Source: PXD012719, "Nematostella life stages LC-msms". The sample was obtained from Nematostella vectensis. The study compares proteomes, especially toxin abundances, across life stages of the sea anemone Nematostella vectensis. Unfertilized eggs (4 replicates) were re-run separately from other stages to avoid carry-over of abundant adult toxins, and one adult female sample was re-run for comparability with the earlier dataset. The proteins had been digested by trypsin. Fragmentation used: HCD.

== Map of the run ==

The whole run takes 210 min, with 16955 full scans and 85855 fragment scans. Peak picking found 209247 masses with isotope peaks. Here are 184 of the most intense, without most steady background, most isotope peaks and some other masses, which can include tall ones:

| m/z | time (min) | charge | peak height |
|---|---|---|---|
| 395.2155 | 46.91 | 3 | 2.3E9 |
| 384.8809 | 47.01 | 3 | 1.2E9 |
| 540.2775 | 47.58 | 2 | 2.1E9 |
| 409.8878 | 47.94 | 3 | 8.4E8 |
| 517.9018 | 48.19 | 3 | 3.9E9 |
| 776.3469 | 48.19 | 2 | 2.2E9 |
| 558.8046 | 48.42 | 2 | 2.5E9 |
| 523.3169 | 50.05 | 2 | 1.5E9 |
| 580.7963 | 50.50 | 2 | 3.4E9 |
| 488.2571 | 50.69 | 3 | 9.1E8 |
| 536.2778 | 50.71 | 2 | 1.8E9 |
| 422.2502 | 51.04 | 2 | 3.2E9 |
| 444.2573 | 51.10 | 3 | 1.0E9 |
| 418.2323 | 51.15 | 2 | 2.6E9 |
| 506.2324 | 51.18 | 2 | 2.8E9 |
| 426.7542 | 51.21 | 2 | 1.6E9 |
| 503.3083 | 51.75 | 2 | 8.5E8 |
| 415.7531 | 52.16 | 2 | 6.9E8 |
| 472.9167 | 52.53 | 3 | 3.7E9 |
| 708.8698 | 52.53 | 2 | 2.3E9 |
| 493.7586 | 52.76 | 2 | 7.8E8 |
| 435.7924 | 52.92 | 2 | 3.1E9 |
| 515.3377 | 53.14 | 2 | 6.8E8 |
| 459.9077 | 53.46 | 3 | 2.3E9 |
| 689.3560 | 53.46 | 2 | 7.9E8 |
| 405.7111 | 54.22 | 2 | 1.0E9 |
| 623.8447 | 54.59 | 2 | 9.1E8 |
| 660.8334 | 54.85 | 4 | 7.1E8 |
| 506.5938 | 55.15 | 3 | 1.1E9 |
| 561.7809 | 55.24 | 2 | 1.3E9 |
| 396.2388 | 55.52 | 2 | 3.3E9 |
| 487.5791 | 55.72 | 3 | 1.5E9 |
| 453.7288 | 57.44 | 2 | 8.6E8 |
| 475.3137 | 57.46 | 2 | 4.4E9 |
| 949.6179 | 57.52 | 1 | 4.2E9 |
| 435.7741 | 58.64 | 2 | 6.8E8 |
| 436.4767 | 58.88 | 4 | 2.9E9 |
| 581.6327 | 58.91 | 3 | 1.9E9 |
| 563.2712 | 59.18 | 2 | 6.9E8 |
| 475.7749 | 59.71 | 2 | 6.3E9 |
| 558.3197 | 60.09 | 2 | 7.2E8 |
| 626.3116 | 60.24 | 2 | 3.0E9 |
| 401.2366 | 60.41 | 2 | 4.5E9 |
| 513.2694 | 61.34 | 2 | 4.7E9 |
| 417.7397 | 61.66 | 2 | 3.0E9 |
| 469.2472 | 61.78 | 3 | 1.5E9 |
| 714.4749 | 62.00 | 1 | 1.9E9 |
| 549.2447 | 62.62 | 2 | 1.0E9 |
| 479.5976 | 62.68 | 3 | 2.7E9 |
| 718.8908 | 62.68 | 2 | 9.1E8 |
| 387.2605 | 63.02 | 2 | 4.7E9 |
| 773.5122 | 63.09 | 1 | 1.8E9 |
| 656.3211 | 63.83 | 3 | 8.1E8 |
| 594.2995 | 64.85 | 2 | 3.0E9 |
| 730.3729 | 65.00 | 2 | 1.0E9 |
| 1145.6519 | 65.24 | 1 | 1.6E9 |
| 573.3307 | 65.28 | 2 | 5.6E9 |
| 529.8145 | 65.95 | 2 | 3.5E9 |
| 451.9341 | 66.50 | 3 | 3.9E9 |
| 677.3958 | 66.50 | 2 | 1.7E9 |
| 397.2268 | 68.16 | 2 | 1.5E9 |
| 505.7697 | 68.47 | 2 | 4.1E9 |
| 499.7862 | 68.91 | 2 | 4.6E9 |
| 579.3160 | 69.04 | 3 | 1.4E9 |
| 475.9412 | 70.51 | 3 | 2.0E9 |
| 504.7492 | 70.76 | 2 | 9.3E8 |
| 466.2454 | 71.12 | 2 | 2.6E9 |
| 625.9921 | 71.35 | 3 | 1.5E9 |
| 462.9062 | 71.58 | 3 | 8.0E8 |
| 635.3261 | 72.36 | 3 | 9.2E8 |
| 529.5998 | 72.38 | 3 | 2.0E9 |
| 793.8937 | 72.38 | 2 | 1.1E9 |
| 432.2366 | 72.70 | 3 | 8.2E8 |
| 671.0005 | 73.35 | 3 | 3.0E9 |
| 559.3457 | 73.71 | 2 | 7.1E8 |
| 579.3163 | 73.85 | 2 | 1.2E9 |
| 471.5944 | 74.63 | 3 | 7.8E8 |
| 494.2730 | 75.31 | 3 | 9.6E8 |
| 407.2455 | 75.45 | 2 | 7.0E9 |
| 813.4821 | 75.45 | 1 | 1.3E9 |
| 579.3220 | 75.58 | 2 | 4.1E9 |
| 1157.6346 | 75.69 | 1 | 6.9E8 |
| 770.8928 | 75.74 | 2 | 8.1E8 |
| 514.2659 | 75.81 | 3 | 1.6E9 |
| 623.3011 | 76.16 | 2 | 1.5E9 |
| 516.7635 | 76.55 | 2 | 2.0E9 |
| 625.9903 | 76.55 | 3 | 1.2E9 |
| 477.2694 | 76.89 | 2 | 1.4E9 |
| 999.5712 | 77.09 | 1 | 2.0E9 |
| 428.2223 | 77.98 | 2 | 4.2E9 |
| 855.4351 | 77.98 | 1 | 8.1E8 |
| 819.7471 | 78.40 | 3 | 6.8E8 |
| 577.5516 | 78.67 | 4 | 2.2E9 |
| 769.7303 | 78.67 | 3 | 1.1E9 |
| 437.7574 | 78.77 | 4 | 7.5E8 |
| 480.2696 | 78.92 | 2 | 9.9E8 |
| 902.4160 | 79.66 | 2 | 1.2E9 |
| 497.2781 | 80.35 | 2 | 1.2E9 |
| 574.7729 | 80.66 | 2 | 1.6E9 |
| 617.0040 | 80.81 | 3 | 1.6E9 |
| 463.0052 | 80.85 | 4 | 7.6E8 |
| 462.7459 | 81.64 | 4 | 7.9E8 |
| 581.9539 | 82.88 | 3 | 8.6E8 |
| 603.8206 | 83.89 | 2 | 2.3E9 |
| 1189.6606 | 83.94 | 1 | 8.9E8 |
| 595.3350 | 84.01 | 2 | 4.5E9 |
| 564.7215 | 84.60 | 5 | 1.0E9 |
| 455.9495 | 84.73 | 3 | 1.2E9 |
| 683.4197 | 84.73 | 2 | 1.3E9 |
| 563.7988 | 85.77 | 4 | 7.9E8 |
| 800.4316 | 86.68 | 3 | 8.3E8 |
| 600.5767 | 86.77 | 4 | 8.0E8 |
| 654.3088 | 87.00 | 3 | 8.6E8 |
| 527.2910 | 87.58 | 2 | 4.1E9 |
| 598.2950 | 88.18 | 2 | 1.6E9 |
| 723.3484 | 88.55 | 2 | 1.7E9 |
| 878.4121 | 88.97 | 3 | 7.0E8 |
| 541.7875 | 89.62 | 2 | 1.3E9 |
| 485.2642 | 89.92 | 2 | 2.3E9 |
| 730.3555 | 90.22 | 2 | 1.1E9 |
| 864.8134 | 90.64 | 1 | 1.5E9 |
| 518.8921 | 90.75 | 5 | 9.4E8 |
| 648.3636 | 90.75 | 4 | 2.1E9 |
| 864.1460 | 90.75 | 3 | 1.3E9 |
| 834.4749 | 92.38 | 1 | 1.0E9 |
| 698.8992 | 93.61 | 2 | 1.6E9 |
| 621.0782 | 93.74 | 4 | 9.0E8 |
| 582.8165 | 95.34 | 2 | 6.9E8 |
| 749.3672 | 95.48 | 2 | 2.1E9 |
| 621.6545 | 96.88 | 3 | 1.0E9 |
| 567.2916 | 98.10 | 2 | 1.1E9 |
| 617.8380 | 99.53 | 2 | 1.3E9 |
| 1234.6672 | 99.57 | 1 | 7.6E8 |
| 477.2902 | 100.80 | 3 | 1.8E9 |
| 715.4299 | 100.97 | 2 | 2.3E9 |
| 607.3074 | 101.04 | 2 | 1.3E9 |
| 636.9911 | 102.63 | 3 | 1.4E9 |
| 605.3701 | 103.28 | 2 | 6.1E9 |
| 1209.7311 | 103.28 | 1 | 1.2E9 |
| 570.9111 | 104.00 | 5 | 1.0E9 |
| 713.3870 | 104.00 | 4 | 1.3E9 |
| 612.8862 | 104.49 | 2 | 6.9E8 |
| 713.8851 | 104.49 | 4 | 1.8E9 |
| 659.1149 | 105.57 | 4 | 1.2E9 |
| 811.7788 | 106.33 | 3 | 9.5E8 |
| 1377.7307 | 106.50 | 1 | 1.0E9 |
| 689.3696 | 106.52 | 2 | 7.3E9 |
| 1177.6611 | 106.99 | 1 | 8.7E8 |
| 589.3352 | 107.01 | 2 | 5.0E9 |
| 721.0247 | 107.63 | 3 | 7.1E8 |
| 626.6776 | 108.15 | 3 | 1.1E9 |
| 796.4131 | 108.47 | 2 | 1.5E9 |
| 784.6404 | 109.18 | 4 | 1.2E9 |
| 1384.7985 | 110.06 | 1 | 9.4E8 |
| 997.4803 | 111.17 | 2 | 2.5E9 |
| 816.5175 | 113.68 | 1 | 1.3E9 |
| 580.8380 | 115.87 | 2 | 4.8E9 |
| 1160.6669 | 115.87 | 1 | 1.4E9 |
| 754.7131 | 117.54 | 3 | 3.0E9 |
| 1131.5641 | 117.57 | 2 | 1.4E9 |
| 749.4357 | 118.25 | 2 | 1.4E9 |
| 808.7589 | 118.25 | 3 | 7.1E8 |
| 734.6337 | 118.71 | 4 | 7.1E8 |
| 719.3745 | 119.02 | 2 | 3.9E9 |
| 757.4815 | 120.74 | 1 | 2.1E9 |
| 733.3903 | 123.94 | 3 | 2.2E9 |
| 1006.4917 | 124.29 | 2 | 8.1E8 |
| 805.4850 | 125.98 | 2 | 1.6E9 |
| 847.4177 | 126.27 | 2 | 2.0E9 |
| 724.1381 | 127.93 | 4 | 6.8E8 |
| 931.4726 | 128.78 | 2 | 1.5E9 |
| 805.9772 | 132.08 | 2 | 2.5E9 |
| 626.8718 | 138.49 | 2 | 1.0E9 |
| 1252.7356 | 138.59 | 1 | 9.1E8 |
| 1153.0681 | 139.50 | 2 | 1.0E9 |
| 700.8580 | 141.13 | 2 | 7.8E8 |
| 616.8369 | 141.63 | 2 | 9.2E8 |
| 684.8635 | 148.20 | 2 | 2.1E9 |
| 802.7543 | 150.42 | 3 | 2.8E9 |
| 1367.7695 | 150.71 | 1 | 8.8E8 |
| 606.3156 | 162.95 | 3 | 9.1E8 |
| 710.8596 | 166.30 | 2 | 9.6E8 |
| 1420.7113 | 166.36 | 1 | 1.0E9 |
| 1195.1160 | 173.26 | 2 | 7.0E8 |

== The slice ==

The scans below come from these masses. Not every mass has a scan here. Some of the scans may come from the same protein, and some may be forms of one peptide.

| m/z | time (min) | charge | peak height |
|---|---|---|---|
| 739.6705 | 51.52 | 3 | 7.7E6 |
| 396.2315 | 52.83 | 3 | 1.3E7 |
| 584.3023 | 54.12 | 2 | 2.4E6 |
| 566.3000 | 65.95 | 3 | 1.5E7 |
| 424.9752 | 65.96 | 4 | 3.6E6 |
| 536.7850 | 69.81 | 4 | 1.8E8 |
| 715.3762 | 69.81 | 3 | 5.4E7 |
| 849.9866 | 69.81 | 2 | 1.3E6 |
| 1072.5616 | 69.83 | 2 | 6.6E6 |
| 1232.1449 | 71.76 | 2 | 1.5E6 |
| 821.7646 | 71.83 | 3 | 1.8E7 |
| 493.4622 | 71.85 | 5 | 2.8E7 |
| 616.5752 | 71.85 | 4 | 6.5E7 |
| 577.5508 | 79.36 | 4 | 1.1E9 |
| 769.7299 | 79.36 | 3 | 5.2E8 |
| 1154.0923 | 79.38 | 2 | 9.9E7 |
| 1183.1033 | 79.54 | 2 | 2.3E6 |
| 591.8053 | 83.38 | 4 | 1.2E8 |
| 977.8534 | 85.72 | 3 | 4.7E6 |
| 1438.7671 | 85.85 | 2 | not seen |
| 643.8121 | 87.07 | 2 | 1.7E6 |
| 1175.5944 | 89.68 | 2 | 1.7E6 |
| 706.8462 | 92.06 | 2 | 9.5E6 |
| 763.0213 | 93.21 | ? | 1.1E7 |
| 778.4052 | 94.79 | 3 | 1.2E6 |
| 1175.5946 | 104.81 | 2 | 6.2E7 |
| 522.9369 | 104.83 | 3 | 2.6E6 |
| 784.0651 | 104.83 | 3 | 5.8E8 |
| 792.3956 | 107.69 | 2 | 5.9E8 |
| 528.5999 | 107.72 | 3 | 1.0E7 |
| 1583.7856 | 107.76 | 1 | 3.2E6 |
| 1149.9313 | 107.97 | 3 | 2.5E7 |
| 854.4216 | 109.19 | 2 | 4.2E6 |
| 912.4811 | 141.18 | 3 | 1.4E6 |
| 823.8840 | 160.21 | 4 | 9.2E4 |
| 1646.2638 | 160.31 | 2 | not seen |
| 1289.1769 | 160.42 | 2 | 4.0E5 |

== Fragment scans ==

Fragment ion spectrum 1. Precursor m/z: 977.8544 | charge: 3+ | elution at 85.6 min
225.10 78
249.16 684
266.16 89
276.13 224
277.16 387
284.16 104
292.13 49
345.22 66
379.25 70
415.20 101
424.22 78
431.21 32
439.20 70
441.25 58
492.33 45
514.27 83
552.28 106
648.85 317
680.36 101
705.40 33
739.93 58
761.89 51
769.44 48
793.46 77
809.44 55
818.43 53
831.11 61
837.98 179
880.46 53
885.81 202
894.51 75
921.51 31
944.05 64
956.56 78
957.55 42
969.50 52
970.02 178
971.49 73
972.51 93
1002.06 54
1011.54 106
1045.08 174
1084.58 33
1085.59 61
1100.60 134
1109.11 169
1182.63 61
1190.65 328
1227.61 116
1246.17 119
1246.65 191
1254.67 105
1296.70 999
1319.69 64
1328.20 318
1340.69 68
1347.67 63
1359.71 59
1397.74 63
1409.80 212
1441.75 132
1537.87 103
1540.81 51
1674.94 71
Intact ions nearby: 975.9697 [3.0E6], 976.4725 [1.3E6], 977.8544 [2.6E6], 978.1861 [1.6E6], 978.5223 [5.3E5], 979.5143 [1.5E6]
Ions assigned: 345.22 [y_3], 956.56 [y_8], 1296.70 [y_11], 648.85 [y_11++], 1409.80 [y_12], 705.40 [y_12++], 1537.87 [y_13], 769.44 [y_13++], 1674.94 [y_14], 837.98 [y_14++], 894.51 [y_15++], 944.05 [y_16++], 1045.08 [y_18++], 1109.11 [y_19++], 1190.65 [y_20++], 1254.67 [y_21++], 1328.20 [y_22++], 885.81 [y_22+++], 277.16 [b_2], 424.22 [b_3], 552.28 [b_4], 761.89 [b_12++], 818.43 [b_13++], 1182.63 [y_10-NH3], 1100.60 [y_19-NH3++], 1246.17 [y_21-NH3++], 1319.69 [y_22-NH3++], 249.16 [a_2], 266.16 [internal HK], 276.13 [internal FQ], 292.13 [internal QY], 379.25 [internal IHK], 439.20 [internal FQY]
Best candidate: YIFQYQSDVIHKIPNEANK(cam)QIGLR (0.65)
From: Vitellogenin (NEMVEDRAFT_v1g205229, A7S177), if the peptide is right

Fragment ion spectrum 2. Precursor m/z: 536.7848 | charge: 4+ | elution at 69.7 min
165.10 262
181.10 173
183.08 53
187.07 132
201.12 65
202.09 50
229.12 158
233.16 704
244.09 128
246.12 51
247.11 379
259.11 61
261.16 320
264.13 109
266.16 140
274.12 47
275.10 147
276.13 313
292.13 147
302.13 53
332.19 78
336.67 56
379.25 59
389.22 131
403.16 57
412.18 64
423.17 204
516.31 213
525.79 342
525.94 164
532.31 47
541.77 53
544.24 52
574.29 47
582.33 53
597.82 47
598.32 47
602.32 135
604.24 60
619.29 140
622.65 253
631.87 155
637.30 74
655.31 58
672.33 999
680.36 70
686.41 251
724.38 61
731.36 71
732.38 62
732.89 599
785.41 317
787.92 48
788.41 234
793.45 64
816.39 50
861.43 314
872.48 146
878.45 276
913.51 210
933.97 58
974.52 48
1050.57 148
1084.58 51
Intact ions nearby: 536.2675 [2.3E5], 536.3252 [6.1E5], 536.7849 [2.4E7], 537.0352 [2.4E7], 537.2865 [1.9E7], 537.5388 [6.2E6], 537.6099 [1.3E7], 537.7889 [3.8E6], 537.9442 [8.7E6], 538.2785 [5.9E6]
Ions assigned: 332.19 [y_3], 672.33 [y_6], 336.67 [y_6++], 785.41 [y_7], 913.51 [y_8], 1050.57 [y_9], 525.79 [y_9++], 582.33 [y_10++], 631.87 [y_11++], 732.89 [y_13++], 878.45 [y_15++], 261.16 [b_2], 389.22 [b_3], 655.31 [y_6-NH3], 724.38 [y_13-NH3++], 787.92 [y_14-H2O++], 788.41 [y_14-NH3++], 933.97 [b_16-NH3++], 233.16 [a_2], 244.09 [internal NE], 264.13 [internal QY-CO], 266.16 [internal HK], 276.13 [internal FQ], 292.13 [internal QY], 302.13 [internal SDV], 379.25 [internal IHK], 412.18 [internal PNEA]
Best candidate: IFQYQSDVIHKIPNEANK (0.99)
From: Vitellogenin (NEMVEDRAFT_v1g205229, A7S177)

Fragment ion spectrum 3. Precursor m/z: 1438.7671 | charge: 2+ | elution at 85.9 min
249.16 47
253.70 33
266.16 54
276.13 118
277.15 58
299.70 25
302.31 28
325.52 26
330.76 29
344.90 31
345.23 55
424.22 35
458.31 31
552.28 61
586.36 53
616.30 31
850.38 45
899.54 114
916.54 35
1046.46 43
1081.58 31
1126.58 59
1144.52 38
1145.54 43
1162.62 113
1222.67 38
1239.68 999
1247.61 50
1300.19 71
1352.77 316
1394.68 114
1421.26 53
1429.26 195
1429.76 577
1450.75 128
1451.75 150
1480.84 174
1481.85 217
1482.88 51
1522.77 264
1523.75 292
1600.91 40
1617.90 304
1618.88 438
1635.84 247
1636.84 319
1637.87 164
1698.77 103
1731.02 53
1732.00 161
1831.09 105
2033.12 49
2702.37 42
Ions assigned: 345.23 [y_3], 458.31 [y_4], 586.36 [y_5], 899.54 [y_8], 1239.68 [y_11], 1352.77 [y_12], 1480.84 [y_13], 1617.90 [y_14], 1731.02 [y_15], 277.15 [b_2], 424.22 [b_3], 552.28 [b_4], 1144.52 [b_9], 1394.68 [b_11], 1522.77 [b_12], 1635.84 [b_13], 1222.67 [y_11-NH3], 1600.91 [y_14-NH3], 249.16 [a_2], 1429.26 [precursor-NH3++], 266.16 [internal HK], 276.13 [internal FQ], 1429.76 [precursor-NH3++ M+1], 1481.85 [y_13 M+1], 1636.84 [b_13 M+1]
Best candidate: YIFQYQSDVIHKIPNEANKQIGLR at M+2 (0.70); YIFQYQ(deam)SDVIHKIPNEANKQIGLR at M+1 (0.30)
The extra dalton could be deamidation or an isotope peak.
From: Vitellogenin (NEMVEDRAFT_v1g205229, A7S177)

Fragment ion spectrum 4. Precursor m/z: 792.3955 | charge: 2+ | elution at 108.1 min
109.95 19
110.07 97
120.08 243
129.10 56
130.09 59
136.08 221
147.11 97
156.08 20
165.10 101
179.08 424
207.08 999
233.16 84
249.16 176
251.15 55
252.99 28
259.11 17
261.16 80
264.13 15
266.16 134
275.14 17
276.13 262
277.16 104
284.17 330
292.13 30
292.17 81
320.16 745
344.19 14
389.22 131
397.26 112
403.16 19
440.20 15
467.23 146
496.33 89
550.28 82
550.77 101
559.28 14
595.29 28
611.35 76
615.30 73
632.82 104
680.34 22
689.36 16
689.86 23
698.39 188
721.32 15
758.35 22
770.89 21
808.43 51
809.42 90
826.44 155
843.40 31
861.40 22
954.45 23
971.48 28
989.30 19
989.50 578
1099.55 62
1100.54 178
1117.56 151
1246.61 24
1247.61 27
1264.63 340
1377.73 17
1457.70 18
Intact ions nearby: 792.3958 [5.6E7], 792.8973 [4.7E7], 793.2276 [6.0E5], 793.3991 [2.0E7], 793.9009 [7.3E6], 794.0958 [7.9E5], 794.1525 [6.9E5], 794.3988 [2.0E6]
Ions assigned: 147.11 [y_1], 284.17 [y_2], 397.26 [y_3], 496.33 [y_4], 611.35 [y_5], 698.39 [y_6], 826.44 [y_7], 989.50 [y_8], 1117.56 [y_9], 559.28 [y_9++], 1264.63 [y_10], 632.82 [y_10++], 1377.73 [y_11], 689.36 [y_11++], 207.08 [b_1], 320.16 [b_2], 467.23 [b_3], 595.29 [b_4], 758.35 [b_5], 129.10 [y_1-H2O], 130.09 [y_1-NH3], 266.16 [y_2-H2O], 808.43 [y_7-H2O], 809.42 [y_7-NH3], 1099.55 [y_9-H2O], 1100.54 [y_9-NH3], 550.28 [y_9-H2O++], 550.77 [y_9-NH3++], 1247.61 [y_10-NH3], 179.08 [a_1], 292.17 [a_2], 233.16 [internal IF-CO], 251.15 [internal IH], 261.16 [internal IF], 264.13 [internal QY-CO], 276.13 [internal FQ], 292.13 [internal QY], 389.22 [internal IFQ], 110.07 [H immonium], 120.08 [F immonium], 136.08 [Y immonium], 689.86 [y_11++ M+1]
Best candidate: (carb)-YIFQYQSDVIHK (0.90)
From: Vitellogenin (NEMVEDRAFT_v1g205229, A7S177)

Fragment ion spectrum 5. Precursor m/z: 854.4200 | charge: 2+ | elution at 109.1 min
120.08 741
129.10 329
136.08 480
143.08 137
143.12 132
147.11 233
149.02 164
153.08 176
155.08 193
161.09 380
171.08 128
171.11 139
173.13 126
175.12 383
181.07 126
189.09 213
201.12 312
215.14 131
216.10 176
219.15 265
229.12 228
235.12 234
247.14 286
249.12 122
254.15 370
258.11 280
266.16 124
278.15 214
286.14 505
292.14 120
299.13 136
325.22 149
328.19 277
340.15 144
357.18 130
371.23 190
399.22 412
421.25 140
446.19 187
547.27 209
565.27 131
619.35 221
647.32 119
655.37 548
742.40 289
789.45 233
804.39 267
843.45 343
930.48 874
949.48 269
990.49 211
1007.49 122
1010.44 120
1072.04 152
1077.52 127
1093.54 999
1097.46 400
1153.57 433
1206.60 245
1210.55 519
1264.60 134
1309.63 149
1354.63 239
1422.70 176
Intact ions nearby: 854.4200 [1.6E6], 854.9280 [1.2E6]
Ions assigned: 175.12 [y_1], 1010.44 [y_8], 1097.46 [y_9], 1210.55 [y_10], 1309.63 [y_11], 1422.70 [y_12], 171.11 [b_2], 286.14 [b_3], 399.22 [b_4], 143.12 [a_2], 371.23 [a_4], 328.19 [internal VDL], 120.08 [F immonium]
Best candidate: AVDLVLSC(cam)VDNFEAR (0.99)
From: Ubiquitin-like modifier-activating enzyme 5 (NEMVEDRAFT_v1g189522, A7SGA5)

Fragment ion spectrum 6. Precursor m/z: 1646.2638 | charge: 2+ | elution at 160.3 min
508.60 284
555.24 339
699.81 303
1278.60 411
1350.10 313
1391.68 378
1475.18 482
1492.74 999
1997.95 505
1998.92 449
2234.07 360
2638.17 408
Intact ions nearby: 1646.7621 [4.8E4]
Ions assigned: 1278.60 [y_10], 1391.68 [y_11], 1492.74 [y_12], 1997.95 [y_16], 555.24 [b_5]
Best candidate: DINPDVEFEAYNYDITLMENFNHFLAR at M+1 (0.55); DINPDVEFEAYN(deam)YDITLMENFNHFLAR (0.05)
The extra dalton could be deamidation or an isotope peak.
From: Ubiquitin-like modifier-activating enzyme 5 (NEMVEDRAFT_v1g189522, A7SGA5), if the peptide is right

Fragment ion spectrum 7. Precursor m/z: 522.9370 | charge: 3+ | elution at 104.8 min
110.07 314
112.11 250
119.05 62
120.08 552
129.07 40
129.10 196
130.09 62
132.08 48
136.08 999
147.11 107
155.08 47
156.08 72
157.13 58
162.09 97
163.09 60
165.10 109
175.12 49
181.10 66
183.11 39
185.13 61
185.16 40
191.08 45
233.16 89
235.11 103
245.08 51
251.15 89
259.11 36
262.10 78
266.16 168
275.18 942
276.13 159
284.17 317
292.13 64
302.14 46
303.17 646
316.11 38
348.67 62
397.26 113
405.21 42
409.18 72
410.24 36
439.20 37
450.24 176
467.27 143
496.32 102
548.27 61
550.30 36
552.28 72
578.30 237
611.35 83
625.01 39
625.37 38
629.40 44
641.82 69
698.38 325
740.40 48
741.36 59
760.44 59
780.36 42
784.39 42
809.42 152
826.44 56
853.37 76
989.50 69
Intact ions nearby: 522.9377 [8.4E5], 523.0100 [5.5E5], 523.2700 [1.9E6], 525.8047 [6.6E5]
Compared with scan 4, this peptide measures about 16.99 Da lighter. Recurring here: that scan's y_1, y_2, y_3, y_4, y_5, y_6, y_7 and y_8. Moved by the same mass: that scan's b_2 to 303.17, b_3 to 450.24, b_4 to 578.30, b_5 to 741.36.
Ions assigned: 147.11 [y_1], 284.17 [y_2], 397.26 [y_3], 496.32 [y_4], 611.35 [y_5], 698.38 [y_6], 826.44 [y_7], 989.50 [y_8], 303.17 [b_2], 450.24 [b_3], 578.30 [b_4], 741.36 [b_5], 129.10 [y_1-H2O], 130.09 [y_1-NH3], 266.16 [y_2-H2O], 809.42 [y_7-NH3], 405.21 [y_7-NH3++], 162.09 [a_1], 275.18 [a_2], 550.30 [a_4], 251.15 [internal IH], 276.13 [internal FQ], 292.13 [internal QY], 302.14 [internal SDV], 439.20 [internal FQY], 552.28 [internal IFQY], 110.07 [H immonium], 120.08 [F immonium], 136.08 [Y immonium]
Best candidate: (+26)-YIFQYQSDVIHK (0.90)
From: Vitellogenin (NEMVEDRAFT_v1g205229, A7S177)

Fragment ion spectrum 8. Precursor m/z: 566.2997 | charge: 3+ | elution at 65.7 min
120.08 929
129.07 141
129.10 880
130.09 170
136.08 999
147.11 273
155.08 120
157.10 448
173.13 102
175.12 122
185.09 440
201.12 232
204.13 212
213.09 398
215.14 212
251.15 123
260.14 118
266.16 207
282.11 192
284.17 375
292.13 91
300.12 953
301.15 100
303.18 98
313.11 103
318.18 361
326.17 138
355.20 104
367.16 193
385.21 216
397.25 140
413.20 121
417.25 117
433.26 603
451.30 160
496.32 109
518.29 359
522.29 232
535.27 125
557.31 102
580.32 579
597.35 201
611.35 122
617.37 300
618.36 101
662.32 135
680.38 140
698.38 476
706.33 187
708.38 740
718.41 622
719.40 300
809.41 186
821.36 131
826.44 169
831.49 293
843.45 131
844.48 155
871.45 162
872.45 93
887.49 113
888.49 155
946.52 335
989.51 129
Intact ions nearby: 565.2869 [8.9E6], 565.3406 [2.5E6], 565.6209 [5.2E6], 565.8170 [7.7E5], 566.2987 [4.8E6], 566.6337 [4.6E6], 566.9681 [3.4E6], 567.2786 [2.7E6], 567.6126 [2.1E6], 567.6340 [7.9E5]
Relative to scan 4, the neutral mass is about 113.10 Da heavier. Recurring here: scan 4's y_1, y_2, y_3, y_4, y_5, y_6, y_7 and y_8. Shifted by that mass: scan 4's b_2 to 433.26 (b_3 here), b_3 to 580.32 (b_4 here), b_4 to 708.38 (b_5 here), b_5 to 871.45 (b_6 here).
Ions assigned: 147.11 [y_1], 284.17 [y_2], 397.25 [y_3], 496.32 [y_4], 611.35 [y_5], 698.38 [y_6], 826.44 [y_7], 989.51 [y_8], 433.26 [b_3], 580.32 [b_4], 708.38 [b_5], 871.45 [b_6], 129.10 [y_1-H2O], 130.09 [y_1-NH3], 266.16 [y_2-H2O], 680.38 [y_6-H2O], 809.41 [y_7-NH3], 843.45 [a_6], 120.08 [F immonium], 136.08 [Y immonium]
Best candidate: RYIFQYQSDVIHK (0.99)
From: Vitellogenin (NEMVEDRAFT_v1g205229, A7S177)

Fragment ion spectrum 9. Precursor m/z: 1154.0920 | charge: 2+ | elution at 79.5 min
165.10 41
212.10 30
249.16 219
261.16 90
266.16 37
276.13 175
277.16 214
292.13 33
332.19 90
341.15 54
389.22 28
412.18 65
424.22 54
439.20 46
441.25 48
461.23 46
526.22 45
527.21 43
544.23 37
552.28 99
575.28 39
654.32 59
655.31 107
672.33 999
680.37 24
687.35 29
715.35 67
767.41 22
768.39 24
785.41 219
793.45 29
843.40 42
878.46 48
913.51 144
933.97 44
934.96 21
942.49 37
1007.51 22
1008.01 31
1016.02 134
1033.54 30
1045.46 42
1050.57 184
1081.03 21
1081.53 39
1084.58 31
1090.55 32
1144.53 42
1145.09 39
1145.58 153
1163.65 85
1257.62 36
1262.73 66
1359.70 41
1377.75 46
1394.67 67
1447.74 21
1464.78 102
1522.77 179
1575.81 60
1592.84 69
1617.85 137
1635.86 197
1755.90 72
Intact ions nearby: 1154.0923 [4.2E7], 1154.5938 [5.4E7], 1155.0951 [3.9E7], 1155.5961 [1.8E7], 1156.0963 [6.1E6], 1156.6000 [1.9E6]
Relative to scan 2, this peptide measures about 163.06 Da heavier. Shared peaks include that scan's y_3, y_6, y_7, y_8, y_9 and y_15++. Moved by the same mass: scan 2's b_2 to 424.22 (b_3 here), b_3 to 552.28 (b_4 here).
Ions assigned: 261.16 [y_2], 332.19 [y_3], 461.23 [y_4], 575.28 [y_5], 672.33 [y_6], 785.41 [y_7], 913.51 [y_8], 1050.57 [y_9], 1163.65 [y_10], 1262.73 [y_11], 1377.75 [y_12], 1464.78 [y_13], 1592.84 [y_14], 1755.90 [y_15], 878.46 [y_15++], 942.49 [y_16++], 1016.02 [y_17++], 277.16 [b_2], 424.22 [b_3], 552.28 [b_4], 715.35 [b_5], 843.40 [b_6], 1045.46 [b_8], 1144.53 [b_9], 1257.62 [b_10], 1394.67 [b_11], 1522.77 [b_12], 1635.86 [b_13], 1081.03 [b_18++], 654.32 [y_6-H2O], 655.31 [y_6-NH3], 767.41 [y_7-H2O], 768.39 [y_7-NH3], 1033.54 [y_9-NH3], 680.37 [y_12-H2O++], 1575.81 [y_14-NH3], 933.97 [y_16-NH3++], 1007.51 [y_17-NH3++], 1617.85 [b_13-H2O], 249.16 [a_2], 687.35 [a_5], 1145.09 [precursor-H2O++], 1145.58 [precursor-NH3++], 212.10 [internal PN], 266.16 [internal HK], 276.13 [internal FQ], 292.13 [internal QY], 341.15 [internal PNE], 389.22 [internal IFQ], 412.18 [internal PNEA], 439.20 [internal FQY], 526.22 [internal PNEAN], 1008.01 [y_17-NH3++ M+1], 1081.53 [b_18++ M+1]
Best candidate: YIFQYQSDVIHKIPNEANK (0.99)
From: Vitellogenin (NEMVEDRAFT_v1g205229, A7S177)

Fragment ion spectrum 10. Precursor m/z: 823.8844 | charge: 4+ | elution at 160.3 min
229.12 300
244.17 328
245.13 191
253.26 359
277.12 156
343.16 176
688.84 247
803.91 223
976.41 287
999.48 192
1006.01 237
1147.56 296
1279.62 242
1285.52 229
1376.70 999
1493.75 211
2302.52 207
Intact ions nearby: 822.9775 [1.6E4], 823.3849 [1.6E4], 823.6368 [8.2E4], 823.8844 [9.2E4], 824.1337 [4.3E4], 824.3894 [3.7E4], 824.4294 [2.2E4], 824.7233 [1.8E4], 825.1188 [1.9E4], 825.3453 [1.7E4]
Ions assigned: 1147.56 [y_9], 999.48 [y_16++], 229.12 [b_2], 343.16 [b_3]
Best candidate: DINPDVEFEAYNYDITLMENFNHFLAR at M+2 (0.60)
From: Ubiquitin-like modifier-activating enzyme 5 (NEMVEDRAFT_v1g189522, A7SGA5), if the peptide is right

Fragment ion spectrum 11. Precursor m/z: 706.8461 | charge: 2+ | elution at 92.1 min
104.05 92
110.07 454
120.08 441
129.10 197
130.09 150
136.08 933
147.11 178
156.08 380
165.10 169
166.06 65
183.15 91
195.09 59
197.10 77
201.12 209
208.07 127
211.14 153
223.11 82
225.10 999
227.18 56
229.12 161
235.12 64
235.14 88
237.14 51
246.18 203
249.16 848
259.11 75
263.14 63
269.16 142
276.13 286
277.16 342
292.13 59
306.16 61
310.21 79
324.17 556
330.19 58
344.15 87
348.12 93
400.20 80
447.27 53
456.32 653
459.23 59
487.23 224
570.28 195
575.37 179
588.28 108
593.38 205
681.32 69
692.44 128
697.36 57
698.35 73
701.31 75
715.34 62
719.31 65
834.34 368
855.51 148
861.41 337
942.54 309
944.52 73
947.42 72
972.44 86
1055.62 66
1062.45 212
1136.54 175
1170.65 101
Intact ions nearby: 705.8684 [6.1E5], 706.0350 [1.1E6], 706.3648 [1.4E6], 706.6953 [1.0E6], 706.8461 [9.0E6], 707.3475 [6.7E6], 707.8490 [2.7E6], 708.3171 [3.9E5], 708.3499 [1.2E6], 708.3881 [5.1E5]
Compared with scan 9, the neutral mass is about 894.49 Da lighter. Shared peaks include scan 9's b_2 and b_5. Moved by the same mass: scan 9's y_9 to 156.08 (y_1 here), y_10 to 269.16 (y_2 here), y_14 to 698.35 (y_6 here), y_15 to 861.41 (y_7 here).
Ions assigned: 156.08 [y_1], 269.16 [y_2], 698.35 [y_6], 861.41 [y_7], 1136.54 [y_9], 277.16 [b_2], 715.34 [b_5], 681.32 [y_6-NH3], 972.44 [y_8-NH3], 249.16 [a_2], 110.07 [H immonium], 120.08 [F immonium], 136.08 [Y immonium]
Best candidate: YIFQYQSDVIH (0.99)
From: Vitellogenin (NEMVEDRAFT_v1g205229, A7S177)

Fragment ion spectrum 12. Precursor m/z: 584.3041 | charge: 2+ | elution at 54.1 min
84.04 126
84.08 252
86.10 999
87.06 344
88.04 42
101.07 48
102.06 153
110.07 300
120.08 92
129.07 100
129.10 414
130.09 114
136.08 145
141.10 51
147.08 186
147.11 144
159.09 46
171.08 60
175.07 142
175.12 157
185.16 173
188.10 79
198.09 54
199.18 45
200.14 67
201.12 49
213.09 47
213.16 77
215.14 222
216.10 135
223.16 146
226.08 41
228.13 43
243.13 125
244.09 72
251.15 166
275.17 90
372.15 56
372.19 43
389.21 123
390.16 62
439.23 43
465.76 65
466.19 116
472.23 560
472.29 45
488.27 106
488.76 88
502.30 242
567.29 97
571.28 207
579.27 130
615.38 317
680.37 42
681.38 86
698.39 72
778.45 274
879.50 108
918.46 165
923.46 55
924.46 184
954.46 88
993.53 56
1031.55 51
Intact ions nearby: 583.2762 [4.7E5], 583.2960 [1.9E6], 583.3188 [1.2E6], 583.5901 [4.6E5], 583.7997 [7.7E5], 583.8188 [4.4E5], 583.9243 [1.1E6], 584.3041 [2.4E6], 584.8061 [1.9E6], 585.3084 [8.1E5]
Ions assigned: 147.11 [y_1], 275.17 [y_3], 389.21 [y_4], 502.30 [y_5], 615.38 [y_6], 778.45 [y_7], 879.50 [y_8], 993.53 [y_9], 175.07 [b_2], 390.16 [b_4], 129.10 [y_1-H2O], 130.09 [y_1-NH3], 200.14 [y_2-H2O], 201.12 [y_2-NH3], 372.19 [y_4-NH3], 488.27 [y_9-H2O++], 488.76 [y_9-NH3++], 372.15 [b_4-H2O], 147.08 [a_2], 466.19 [internal SNTY], 84.08 [K-NH3 immonium], 86.10 [L/I immonium], 87.06 [N immonium], 136.08 [Y immonium]
Best candidate: SSNTYILNGAK (0.99)
From: glutaryl-CoA dehydrogenase (ETF) (NEMVEDRAFT_v1g159736, A7RKC0)

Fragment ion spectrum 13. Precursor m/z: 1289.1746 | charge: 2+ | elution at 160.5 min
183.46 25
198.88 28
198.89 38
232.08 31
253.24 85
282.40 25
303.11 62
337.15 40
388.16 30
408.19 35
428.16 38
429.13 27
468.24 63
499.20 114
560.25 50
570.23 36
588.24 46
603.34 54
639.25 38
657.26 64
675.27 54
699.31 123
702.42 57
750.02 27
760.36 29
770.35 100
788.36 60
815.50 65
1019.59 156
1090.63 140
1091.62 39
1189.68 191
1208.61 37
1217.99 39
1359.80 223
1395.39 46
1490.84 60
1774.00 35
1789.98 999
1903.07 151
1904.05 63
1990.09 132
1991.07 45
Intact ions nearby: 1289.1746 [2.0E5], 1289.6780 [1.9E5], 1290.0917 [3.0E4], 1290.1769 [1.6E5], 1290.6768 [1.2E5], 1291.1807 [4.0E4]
Ions assigned: 603.34 [y_5], 702.42 [y_6], 815.50 [y_7], 1019.59 [y_9], 1090.63 [y_10], 1189.68 [y_11], 1359.80 [y_13], 1490.84 [y_14], 1789.98 [y_17], 1903.07 [y_18], 1990.09 [y_19], 588.24 [b_6], 675.27 [b_7], 788.36 [b_8], 428.16 [b_4-H2O], 499.20 [b_5-H2O], 570.23 [b_6-H2O], 657.26 [b_7-H2O], 770.35 [b_8-H2O], 560.25 [a_6], 232.08 [internal C(cam)A], 303.11 [internal C(cam)AA], 388.16 [internal GVC(cam)A]
Best candidate: EGVC(cam)AASLPTTMGIVAGFLVQNTLK (0.90)
From: Ubiquitin-like modifier-activating enzyme 5 (NEMVEDRAFT_v1g189522, A7SGA5)

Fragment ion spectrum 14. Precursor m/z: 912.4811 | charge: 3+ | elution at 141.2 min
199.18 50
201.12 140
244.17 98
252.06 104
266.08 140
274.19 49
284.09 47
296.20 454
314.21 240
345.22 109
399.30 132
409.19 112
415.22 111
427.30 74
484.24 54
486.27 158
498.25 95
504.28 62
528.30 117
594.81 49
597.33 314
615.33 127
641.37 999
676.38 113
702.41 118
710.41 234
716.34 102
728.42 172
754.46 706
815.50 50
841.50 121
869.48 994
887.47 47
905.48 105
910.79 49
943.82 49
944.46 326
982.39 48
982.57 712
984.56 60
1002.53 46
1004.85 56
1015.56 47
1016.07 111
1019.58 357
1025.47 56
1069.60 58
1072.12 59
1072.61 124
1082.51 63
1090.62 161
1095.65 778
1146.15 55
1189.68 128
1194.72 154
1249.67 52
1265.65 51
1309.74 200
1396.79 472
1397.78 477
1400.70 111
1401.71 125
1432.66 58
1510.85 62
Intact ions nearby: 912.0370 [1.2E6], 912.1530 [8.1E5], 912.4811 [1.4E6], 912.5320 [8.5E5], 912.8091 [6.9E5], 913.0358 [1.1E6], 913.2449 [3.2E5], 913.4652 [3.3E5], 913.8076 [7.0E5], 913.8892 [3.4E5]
Ions assigned: 702.41 [y_6], 815.50 [y_7], 1019.58 [y_9], 1090.62 [y_10], 1189.68 [y_11], 944.46 [b_9], 716.34 [b_14++], 1072.61 [y_10-H2O]
Best candidate: REGVC(cam)AASLPTTMGIVAGFLVQNTLK at M+2 (0.80)
From: Ubiquitin-like modifier-activating enzyme 5 (NEMVEDRAFT_v1g189522, A7SGA5), if the peptide is right

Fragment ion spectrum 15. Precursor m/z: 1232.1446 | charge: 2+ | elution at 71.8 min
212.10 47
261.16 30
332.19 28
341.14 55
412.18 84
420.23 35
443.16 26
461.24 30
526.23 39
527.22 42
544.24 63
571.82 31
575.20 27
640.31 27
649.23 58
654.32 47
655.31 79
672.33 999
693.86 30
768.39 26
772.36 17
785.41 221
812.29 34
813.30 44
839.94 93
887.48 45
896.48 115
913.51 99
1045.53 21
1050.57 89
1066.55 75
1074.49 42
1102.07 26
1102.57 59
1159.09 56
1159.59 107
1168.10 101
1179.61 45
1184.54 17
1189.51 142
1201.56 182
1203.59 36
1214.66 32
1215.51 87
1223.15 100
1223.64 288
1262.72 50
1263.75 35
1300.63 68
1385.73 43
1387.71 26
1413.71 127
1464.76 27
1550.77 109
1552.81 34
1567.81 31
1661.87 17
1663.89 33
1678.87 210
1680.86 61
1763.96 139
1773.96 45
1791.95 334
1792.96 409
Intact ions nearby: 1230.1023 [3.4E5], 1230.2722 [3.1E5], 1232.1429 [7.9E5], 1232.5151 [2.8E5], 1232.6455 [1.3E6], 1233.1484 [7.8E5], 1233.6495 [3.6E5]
Compared with scan 9, the neutral mass is about 156.11 Da heavier. Shared peaks include scan 9's y_2, y_3, y_4, y_6, y_7, y_8, y_9 and y_11. Shifted by that mass: that scan's b_8 to 1201.56 (b_9 here), b_9 to 1300.63 (b_10 here), b_10 to 1413.71 (b_11 here), b_11 to 1550.77 (b_12 here), b_12 to 1678.87 (b_13 here).
Ions assigned: 261.16 [y_2], 332.19 [y_3], 461.24 [y_4], 672.33 [y_6], 785.41 [y_7], 913.51 [y_8], 1050.57 [y_9], 1262.72 [y_11], 1201.56 [b_9], 1300.63 [b_10], 1413.71 [b_11], 1550.77 [b_12], 1678.87 [b_13], 839.94 [b_13++], 1791.95 [b_14], 896.48 [b_14++], 1066.55 [b_17++], 1102.07 [b_18++], 1159.09 [b_19++], 654.32 [y_6-H2O], 655.31 [y_6-NH3], 768.39 [y_7-NH3], 1184.54 [b_9-NH3], 1773.96 [b_14-H2O], 887.48 [b_14-H2O++], 1763.96 [a_14], 1223.64 [precursor-NH3++], 212.10 [internal PN], 341.14 [internal PNE], 412.18 [internal PNEA], 1102.57 [b_18++ M+1], 1159.59 [b_19++ M+1], 1792.96 [b_14 M+1]
Best candidate: RYIFQYQSDVIHKIPNEANK (0.99)
From: Vitellogenin (NEMVEDRAFT_v1g205229, A7S177)

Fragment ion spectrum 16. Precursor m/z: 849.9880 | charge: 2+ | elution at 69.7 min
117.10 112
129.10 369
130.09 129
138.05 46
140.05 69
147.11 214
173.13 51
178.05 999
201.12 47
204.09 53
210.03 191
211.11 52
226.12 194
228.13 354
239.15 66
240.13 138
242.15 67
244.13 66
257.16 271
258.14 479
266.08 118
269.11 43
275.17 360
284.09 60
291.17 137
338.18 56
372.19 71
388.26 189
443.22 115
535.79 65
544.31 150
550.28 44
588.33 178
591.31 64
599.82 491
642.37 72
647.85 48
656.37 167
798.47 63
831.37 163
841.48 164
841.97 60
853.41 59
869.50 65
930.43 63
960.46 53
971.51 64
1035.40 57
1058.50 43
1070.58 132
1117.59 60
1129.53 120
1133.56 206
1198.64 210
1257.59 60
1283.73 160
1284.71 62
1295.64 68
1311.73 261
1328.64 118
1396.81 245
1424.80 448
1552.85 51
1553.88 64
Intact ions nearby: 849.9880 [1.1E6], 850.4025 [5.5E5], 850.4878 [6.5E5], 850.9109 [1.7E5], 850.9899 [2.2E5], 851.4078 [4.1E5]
Ions assigned: 147.11 [y_1], 275.17 [y_2], 388.26 [y_3], 228.13 [b_2], 588.33 [b_5], 798.47 [b_7], 869.50 [b_8], 1070.58 [b_10], 535.79 [b_10++], 1198.64 [b_11], 599.82 [b_11++], 1311.73 [b_12], 656.37 [b_12++], 1424.80 [b_13], 1552.85 [b_14], 129.10 [y_1-H2O], 130.09 [y_1-NH3], 257.16 [y_2-H2O], 258.14 [y_2-NH3], 211.11 [b_2-NH3], 591.31 [b_11-NH3++], 647.85 [b_12-NH3++], 1283.73 [a_12], 1396.81 [a_13], 841.48 [precursor-NH3++], 242.15 [internal QL], 443.22 [internal SNQL]
Best candidate: VQFGRPLASNQLIQK (0.99)
From: glutaryl-CoA dehydrogenase (ETF) (NEMVEDRAFT_v1g159736, A7RKC0)

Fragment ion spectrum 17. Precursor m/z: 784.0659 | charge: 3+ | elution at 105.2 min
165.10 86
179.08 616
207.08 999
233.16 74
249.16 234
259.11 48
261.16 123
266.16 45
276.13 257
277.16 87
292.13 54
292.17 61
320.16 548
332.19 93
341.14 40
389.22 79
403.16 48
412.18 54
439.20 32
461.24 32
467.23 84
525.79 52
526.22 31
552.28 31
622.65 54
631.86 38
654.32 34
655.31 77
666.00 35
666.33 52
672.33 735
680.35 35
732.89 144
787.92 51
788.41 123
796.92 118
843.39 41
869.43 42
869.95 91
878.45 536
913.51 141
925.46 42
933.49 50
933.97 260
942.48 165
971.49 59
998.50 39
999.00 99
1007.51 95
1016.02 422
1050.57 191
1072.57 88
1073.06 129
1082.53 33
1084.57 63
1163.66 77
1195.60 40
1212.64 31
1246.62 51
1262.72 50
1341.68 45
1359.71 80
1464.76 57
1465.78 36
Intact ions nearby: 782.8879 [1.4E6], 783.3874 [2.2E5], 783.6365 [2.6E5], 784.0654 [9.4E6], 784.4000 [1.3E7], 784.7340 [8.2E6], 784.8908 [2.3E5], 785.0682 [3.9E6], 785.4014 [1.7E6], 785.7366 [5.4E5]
Compared with scan 9, this peptide measures about 43.01 Da heavier. Shared peaks include that scan's y_8, y_9, y_10, y_11, y_13, y_15++, y_16++ and y_17++. Shifted by that mass: that scan's b_2 to 320.16, b_3 to 467.23.
Ions assigned: 261.16 [y_2], 332.19 [y_3], 461.24 [y_4], 672.33 [y_6], 913.51 [y_8], 1050.57 [y_9], 525.79 [y_9++], 1163.66 [y_10], 1262.72 [y_11], 631.86 [y_11++], 1464.76 [y_13], 732.89 [y_13++], 796.92 [y_14++], 878.45 [y_15++], 942.48 [y_16++], 1016.02 [y_17++], 1072.57 [y_18++], 207.08 [b_1], 320.16 [b_2], 467.23 [b_3], 654.32 [y_6-H2O], 655.31 [y_6-NH3], 787.92 [y_14-H2O++], 788.41 [y_14-NH3++], 869.95 [y_15-NH3++], 933.49 [y_16-H2O++], 933.97 [y_16-NH3++], 1007.51 [y_17-NH3++], 179.08 [a_1], 292.17 [a_2], 266.16 [internal HK], 276.13 [internal FQ], 292.13 [internal QY], 341.14 [internal PNE], 389.22 [internal IFQ], 412.18 [internal PNEA], 439.20 [internal FQY], 526.22 [internal PNEAN], 552.28 [internal IFQY], 1073.06 [y_18++ M+1]
Best candidate: (carb)-YIFQYQSDVIHKIPNEANK (0.90)
From: Vitellogenin (NEMVEDRAFT_v1g205229, A7S177)

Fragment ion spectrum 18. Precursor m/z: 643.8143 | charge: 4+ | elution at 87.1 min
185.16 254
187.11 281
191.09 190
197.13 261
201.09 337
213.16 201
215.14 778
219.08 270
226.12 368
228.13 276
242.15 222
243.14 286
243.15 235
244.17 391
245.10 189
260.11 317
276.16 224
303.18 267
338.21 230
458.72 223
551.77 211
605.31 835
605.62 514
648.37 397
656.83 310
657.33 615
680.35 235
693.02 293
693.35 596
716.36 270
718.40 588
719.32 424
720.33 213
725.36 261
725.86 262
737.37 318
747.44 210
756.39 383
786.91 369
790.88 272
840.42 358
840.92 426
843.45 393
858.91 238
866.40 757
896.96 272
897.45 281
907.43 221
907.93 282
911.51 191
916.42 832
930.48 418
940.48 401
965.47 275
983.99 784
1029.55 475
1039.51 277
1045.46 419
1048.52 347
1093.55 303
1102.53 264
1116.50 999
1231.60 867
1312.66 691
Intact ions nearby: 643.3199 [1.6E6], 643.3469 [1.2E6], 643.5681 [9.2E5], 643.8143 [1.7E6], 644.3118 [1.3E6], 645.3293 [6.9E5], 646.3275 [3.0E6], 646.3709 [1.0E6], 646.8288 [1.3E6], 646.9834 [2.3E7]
Ions assigned: 303.18 [y_2], 866.40 [y_7], 965.47 [y_8], 1102.53 [y_9], 551.77 [y_9++], 1312.66 [y_11], 656.83 [y_11++], 725.36 [y_12++], 790.88 [y_13++], 840.42 [y_14++], 896.96 [y_15++], 940.48 [y_16++], 983.99 [y_17++], 1048.52 [y_18++], 716.36 [y_12-H2O++], 1039.51 [y_18-H2O++], 657.33 [y_11++ M+1], 725.86 [y_12++ M+1], 840.92 [y_14++ M+1]
Best candidate: SAMSVQ(deam)SSLVMHPIHVFGTEEQR at M+1 (0.75); SAMSVQSSLVMHPIHVFGTEEQR at M+2 (0.10)
The extra dalton could be deamidation or an isotope peak.
From: glutaryl-CoA dehydrogenase (ETF) (NEMVEDRAFT_v1g159736, A7RKC0)

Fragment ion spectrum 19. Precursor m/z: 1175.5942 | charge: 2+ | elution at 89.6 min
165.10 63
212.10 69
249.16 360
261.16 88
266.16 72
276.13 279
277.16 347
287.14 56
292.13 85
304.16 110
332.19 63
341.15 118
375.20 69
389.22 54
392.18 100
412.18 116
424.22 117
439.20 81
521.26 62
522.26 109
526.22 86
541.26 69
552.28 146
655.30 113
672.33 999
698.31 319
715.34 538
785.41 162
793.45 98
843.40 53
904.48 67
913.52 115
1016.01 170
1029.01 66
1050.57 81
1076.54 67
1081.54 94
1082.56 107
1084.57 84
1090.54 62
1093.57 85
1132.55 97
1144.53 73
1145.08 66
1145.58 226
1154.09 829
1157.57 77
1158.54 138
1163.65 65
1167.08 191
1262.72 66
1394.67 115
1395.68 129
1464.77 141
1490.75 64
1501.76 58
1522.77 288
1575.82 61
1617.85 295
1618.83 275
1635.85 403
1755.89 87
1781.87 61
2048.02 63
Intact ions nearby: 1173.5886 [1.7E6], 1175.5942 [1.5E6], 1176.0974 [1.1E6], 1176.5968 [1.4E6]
Same neutral mass as scan 17, at another charge, but 16 min earlier. A modification may sit on another residue here, which would move the fragments between the two sites. Shared peaks include that scan's y_2, y_3 and y_6.
Ions assigned: 261.16 [y_2], 332.19 [y_3], 672.33 [y_6], 785.41 [y_7], 1093.57 [y_9], 1635.85 [y_14], 277.16 [b_2], 424.22 [b_3], 552.28 [b_4], 715.34 [b_5], 843.40 [b_6], 1144.53 [b_9], 1394.67 [b_11], 655.30 [y_6-NH3], 1076.54 [y_9-NH3], 1490.75 [y_13-NH3], 1617.85 [y_14-H2O], 1618.83 [y_14-NH3], 1781.87 [y_15-NH3], 1029.01 [y_17-NH3++], 698.31 [b_5-NH3], 249.16 [a_2], 1167.08 [precursor-NH3++], 212.10 [internal PN], 276.13 [internal FQ], 292.13 [internal QY], 341.15 [internal PNE], 412.18 [internal PNEA], 439.20 [internal FQY], 526.22 [internal PNEAN], 1395.68 [b_11 M+1]
Best candidate: YIFQYQSDVIHK(carb)IPNEANK (0.60)
From: Vitellogenin (NEMVEDRAFT_v1g205229, A7S177), if the peptide is right

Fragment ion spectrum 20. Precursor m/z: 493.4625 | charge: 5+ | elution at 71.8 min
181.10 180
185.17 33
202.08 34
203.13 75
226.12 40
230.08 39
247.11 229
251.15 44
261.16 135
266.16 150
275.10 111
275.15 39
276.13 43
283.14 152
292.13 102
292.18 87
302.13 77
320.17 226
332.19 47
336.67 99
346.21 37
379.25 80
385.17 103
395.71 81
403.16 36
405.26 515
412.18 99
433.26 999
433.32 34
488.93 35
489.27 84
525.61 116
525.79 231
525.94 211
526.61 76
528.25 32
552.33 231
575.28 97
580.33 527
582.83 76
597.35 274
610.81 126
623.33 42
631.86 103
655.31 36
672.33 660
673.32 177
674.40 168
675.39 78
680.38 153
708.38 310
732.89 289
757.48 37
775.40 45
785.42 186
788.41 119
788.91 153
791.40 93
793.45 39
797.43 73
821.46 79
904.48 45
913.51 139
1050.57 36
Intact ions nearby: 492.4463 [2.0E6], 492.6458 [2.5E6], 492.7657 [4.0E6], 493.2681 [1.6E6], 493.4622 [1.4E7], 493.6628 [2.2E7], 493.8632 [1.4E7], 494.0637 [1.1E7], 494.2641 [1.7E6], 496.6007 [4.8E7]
The same neutral mass as scan 15, at another charge and at about the same time. Recurring here: that scan's y_2, y_3, y_6, y_7, y_8 and y_9.
Ions assigned: 261.16 [y_2], 332.19 [y_3], 575.28 [y_5], 672.33 [y_6], 336.67 [y_6++], 785.42 [y_7], 913.51 [y_8], 1050.57 [y_9], 525.79 [y_9++], 631.86 [y_11++], 732.89 [y_13++], 488.93 [y_13+++], 320.17 [b_2], 433.26 [b_3], 580.33 [b_4], 708.38 [b_5], 655.31 [y_6-NH3], 680.38 [y_12-H2O++], 788.41 [y_14-NH3++], 292.18 [a_2], 405.26 [a_3], 251.15 [internal IH], 266.16 [internal HK], 276.13 [internal FQ], 292.13 [internal QY], 302.13 [internal SDV], 379.25 [internal IHK], 412.18 [internal PNEA], 788.91 [y_14-NH3++ M+1]
Best candidate: RYIFQYQSDVIHKIPNEANK (0.99)
From: Vitellogenin (NEMVEDRAFT_v1g205229, A7S177)

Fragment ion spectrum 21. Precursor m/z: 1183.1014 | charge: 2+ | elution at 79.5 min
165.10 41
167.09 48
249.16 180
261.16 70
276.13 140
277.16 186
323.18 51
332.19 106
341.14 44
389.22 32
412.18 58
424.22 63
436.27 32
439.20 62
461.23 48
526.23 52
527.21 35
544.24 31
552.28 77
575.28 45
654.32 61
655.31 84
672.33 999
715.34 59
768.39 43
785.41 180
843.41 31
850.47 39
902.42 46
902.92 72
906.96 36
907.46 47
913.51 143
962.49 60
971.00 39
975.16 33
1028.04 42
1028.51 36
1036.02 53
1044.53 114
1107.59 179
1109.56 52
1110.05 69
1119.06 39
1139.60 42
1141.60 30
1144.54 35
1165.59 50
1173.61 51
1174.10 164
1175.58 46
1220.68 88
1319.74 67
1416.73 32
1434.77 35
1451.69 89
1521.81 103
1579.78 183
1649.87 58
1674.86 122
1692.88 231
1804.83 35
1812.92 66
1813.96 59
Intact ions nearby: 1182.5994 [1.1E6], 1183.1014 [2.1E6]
Ions assigned: 261.16 [y_2], 332.19 [y_3], 461.23 [y_4], 575.28 [y_5], 672.33 [y_6], 785.41 [y_7], 907.46 [y_15++], 277.16 [b_2], 424.22 [b_3], 552.28 [b_4], 715.34 [b_5], 843.41 [b_6], 1144.54 [b_9], 1110.05 [b_18++], 654.32 [y_6-H2O], 655.31 [y_6-NH3], 768.39 [y_7-NH3], 962.49 [y_16-H2O++], 1036.02 [y_17-H2O++], 1044.53 [b_17-NH3++], 249.16 [a_2], 1174.10 [precursor-H2O++], 276.13 [internal FQ], 341.14 [internal PNE], 389.22 [internal IFQ], 412.18 [internal PNEA], 439.20 [internal FQY], 526.23 [internal PNEAN]
Best candidate: YIFQYQSDVIHK(cm)IPNEANK (0.30)
From: Vitellogenin (NEMVEDRAFT_v1g205229, A7S177), if the peptide is right

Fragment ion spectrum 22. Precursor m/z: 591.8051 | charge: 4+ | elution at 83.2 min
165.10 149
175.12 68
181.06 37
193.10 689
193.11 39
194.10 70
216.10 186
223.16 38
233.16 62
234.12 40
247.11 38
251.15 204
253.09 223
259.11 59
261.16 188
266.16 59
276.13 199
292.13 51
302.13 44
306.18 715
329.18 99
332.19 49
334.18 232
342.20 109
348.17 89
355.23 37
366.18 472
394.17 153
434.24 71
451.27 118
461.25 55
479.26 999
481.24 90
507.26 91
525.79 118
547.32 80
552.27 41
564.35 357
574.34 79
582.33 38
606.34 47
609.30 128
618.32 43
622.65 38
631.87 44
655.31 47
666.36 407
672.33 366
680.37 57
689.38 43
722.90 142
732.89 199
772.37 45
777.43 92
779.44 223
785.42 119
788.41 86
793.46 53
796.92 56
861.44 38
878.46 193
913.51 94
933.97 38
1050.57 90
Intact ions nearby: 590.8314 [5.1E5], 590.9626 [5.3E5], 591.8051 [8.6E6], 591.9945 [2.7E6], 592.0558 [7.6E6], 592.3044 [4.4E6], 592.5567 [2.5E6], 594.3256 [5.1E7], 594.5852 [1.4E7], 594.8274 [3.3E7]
Against scan 9, the neutral mass is about 57.02 Da heavier. The peaks in common include scan 9's y_2, y_3, y_6, y_7, y_8, y_9 and y_15++. Shifted by that mass: scan 9's b_2 to 334.18, b_3 to 481.24, b_4 to 609.30, b_5 to 772.37.
Ions assigned: 261.16 [y_2], 332.19 [y_3], 672.33 [y_6], 785.42 [y_7], 913.51 [y_8], 1050.57 [y_9], 525.79 [y_9++], 582.33 [y_10++], 631.87 [y_11++], 689.38 [y_12++], 732.89 [y_13++], 796.92 [y_14++], 878.46 [y_15++], 334.18 [b_2], 481.24 [b_3], 609.30 [b_4], 772.37 [b_5], 655.31 [y_6-NH3], 680.37 [y_12-H2O++], 788.41 [y_14-NH3++], 933.97 [y_16-NH3++], 193.10 [a_1], 306.18 [a_2], 216.10 [internal QS], 223.16 [internal IH-CO], 251.15 [internal IH], 266.16 [internal HK], 276.13 [internal FQ], 292.13 [internal QY], 302.13 [internal SDV]
Best candidate: (cam)-YIFQYQSDVIHKIPNEANK (0.65)
From: Vitellogenin (NEMVEDRAFT_v1g205229, A7S177), if the peptide is right

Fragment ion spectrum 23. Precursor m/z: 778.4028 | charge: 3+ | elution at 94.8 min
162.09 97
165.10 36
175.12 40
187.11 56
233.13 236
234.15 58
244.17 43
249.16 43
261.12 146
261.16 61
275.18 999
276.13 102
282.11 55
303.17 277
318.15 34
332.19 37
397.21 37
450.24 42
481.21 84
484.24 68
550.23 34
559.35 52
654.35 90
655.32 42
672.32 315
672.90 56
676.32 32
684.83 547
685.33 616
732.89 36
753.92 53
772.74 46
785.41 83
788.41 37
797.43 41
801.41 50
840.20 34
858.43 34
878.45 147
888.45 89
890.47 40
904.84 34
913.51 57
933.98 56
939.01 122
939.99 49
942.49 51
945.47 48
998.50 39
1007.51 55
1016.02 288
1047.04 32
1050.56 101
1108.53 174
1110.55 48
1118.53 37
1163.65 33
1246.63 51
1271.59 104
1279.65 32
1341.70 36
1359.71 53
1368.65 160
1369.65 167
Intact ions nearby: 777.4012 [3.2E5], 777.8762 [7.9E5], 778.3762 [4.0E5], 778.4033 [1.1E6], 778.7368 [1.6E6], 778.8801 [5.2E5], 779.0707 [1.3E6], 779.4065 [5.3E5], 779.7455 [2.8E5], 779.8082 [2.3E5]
Against scan 9, this peptide measures about 26.02 Da heavier. Shared peaks include scan 9's y_3, y_7, y_8, y_9, y_10, y_15++, y_16++ and y_17++. Shifted by that mass: scan 9's b_2 to 303.17, b_3 to 450.24.
Ions assigned: 261.16 [y_2], 332.19 [y_3], 785.41 [y_7], 913.51 [y_8], 1050.56 [y_9], 1163.65 [y_10], 732.89 [y_13++], 878.45 [y_15++], 942.49 [y_16++], 1016.02 [y_17++], 303.17 [b_2], 450.24 [b_3], 788.41 [y_14-NH3++], 933.98 [y_16-NH3++], 1007.51 [y_17-NH3++], 162.09 [a_1], 275.18 [a_2], 276.13 [internal FQ]
Best candidate: (+26)-YIFQYQSDVIHKIPNEANK (0.85)
From: Vitellogenin (NEMVEDRAFT_v1g205229, A7S177)

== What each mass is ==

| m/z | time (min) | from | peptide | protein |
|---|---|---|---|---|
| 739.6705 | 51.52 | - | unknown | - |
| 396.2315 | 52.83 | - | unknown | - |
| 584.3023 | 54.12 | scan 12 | SSNTYILNGAK | glutaryl-CoA dehydrogenase (ETF) (A7RKC0) |
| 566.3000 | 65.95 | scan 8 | RYIFQYQSDVIHK | Vitellogenin (A7S177) |
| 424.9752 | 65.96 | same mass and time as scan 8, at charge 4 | RYIFQYQSDVIHK | Vitellogenin (A7S177) |
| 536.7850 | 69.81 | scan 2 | IFQYQSDVIHKIPNEANK | Vitellogenin (A7S177) |
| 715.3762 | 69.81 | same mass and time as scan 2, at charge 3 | IFQYQSDVIHKIPNEANK | Vitellogenin (A7S177) |
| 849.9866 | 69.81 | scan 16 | VQFGRPLASNQLIQK | glutaryl-CoA dehydrogenase (ETF) (A7RKC0) |
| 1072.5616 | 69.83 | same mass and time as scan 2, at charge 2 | IFQYQSDVIHKIPNEANK | Vitellogenin (A7S177) |
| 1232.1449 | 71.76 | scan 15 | RYIFQYQSDVIHKIPNEANK | Vitellogenin (A7S177) |
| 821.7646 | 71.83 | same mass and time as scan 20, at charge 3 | RYIFQYQSDVIHKIPNEANK | Vitellogenin (A7S177) |
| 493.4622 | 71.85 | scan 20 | RYIFQYQSDVIHKIPNEANK | Vitellogenin (A7S177) |
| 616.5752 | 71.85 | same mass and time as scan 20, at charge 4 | RYIFQYQSDVIHKIPNEANK | Vitellogenin (A7S177) |
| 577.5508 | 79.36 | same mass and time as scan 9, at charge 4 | YIFQYQSDVIHKIPNEANK | Vitellogenin (A7S177) |
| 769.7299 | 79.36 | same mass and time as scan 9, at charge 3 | YIFQYQSDVIHKIPNEANK | Vitellogenin (A7S177) |
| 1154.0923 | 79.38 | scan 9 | YIFQYQSDVIHKIPNEANK | Vitellogenin (A7S177) |
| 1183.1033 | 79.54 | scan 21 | YIFQYQSDVIHK(cm)IPNEANK (only a guess) | Vitellogenin (A7S177), if the peptide is right |
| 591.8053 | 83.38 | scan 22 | (cam)-YIFQYQSDVIHKIPNEANK (uncertain) | Vitellogenin (A7S177), if the peptide is right |
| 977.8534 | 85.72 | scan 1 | YIFQYQSDVIHKIPNEANK(cam)QIGLR (uncertain) | Vitellogenin (A7S177), if the peptide is right |
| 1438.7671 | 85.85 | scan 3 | YIFQYQSDVIHKIPNEANKQIGLR at M+2 (uncertain) | Vitellogenin (A7S177) |
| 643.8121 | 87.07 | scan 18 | SAMSVQ(deam)SSLVMHPIHVFGTEEQR at M+1 (uncertain) | glutaryl-CoA dehydrogenase (ETF) (A7RKC0) |
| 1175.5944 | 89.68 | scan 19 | YIFQYQSDVIHK(carb)IPNEANK (uncertain) | Vitellogenin (A7S177), if the peptide is right |
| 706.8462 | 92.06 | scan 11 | YIFQYQSDVIH | Vitellogenin (A7S177) |
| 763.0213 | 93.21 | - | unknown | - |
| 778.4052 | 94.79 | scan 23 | (+26)-YIFQYQSDVIHKIPNEANK | Vitellogenin (A7S177) |
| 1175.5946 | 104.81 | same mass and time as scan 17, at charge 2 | (carb)-YIFQYQSDVIHKIPNEANK | Vitellogenin (A7S177) |
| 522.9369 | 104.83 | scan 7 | (+26)-YIFQYQSDVIHK | Vitellogenin (A7S177) |
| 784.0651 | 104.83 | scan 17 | (carb)-YIFQYQSDVIHKIPNEANK | Vitellogenin (A7S177) |
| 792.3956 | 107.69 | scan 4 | (carb)-YIFQYQSDVIHK | Vitellogenin (A7S177) |
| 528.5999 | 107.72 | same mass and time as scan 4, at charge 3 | (carb)-YIFQYQSDVIHK | Vitellogenin (A7S177) |
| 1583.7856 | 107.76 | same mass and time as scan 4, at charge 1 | (carb)-YIFQYQSDVIHK | Vitellogenin (A7S177) |
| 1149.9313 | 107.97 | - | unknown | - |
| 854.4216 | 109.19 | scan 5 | AVDLVLSC(cam)VDNFEAR | Ubiquitin-like modifier-activating enzyme 5 (A7SGA5) |
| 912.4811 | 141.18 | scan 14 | REGVC(cam)AASLPTTMGIVAGFLVQNTLK at M+2 (uncertain) | Ubiquitin-like modifier-activating enzyme 5 (A7SGA5), if the peptide is right |
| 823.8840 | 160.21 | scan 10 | DINPDVEFEAYNYDITLMENFNHFLAR at M+2 (uncertain) | Ubiquitin-like modifier-activating enzyme 5 (A7SGA5), if the peptide is right |
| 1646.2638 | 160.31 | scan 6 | DINPDVEFEAYNYDITLMENFNHFLAR at M+1 (uncertain) | Ubiquitin-like modifier-activating enzyme 5 (A7SGA5), if the peptide is right |
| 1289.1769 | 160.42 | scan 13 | EGVC(cam)AASLPTTMGIVAGFLVQNTLK | Ubiquitin-like modifier-activating enzyme 5 (A7SGA5) |

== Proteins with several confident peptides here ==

- Scans 2, 3, 4, 7, 8, 9, 11, 15, 17, 20 and 23: 7 peptides of Vitellogenin (NEMVEDRAFT_v1g205229, A7S177). These scans cover residues 21-45 of its 1488 residues. Scans 1, 19, 21 and 22 may belong here too.
- Scans 5 and 13: 2 peptides of Ubiquitin-like modifier-activating enzyme 5 (NEMVEDRAFT_v1g189522, A7SGA5). These scans cover residues 166-180 and 239-263 of its 264 residues. Scans 6, 10 and 14 may belong here too.
- Scans 12, 16 and 18: 3 peptides of glutaryl-CoA dehydrogenase (ETF) (NEMVEDRAFT_v1g159736, A7RKC0). These scans cover residues 74-96, 135-145 and 255-269 of its 371 residues.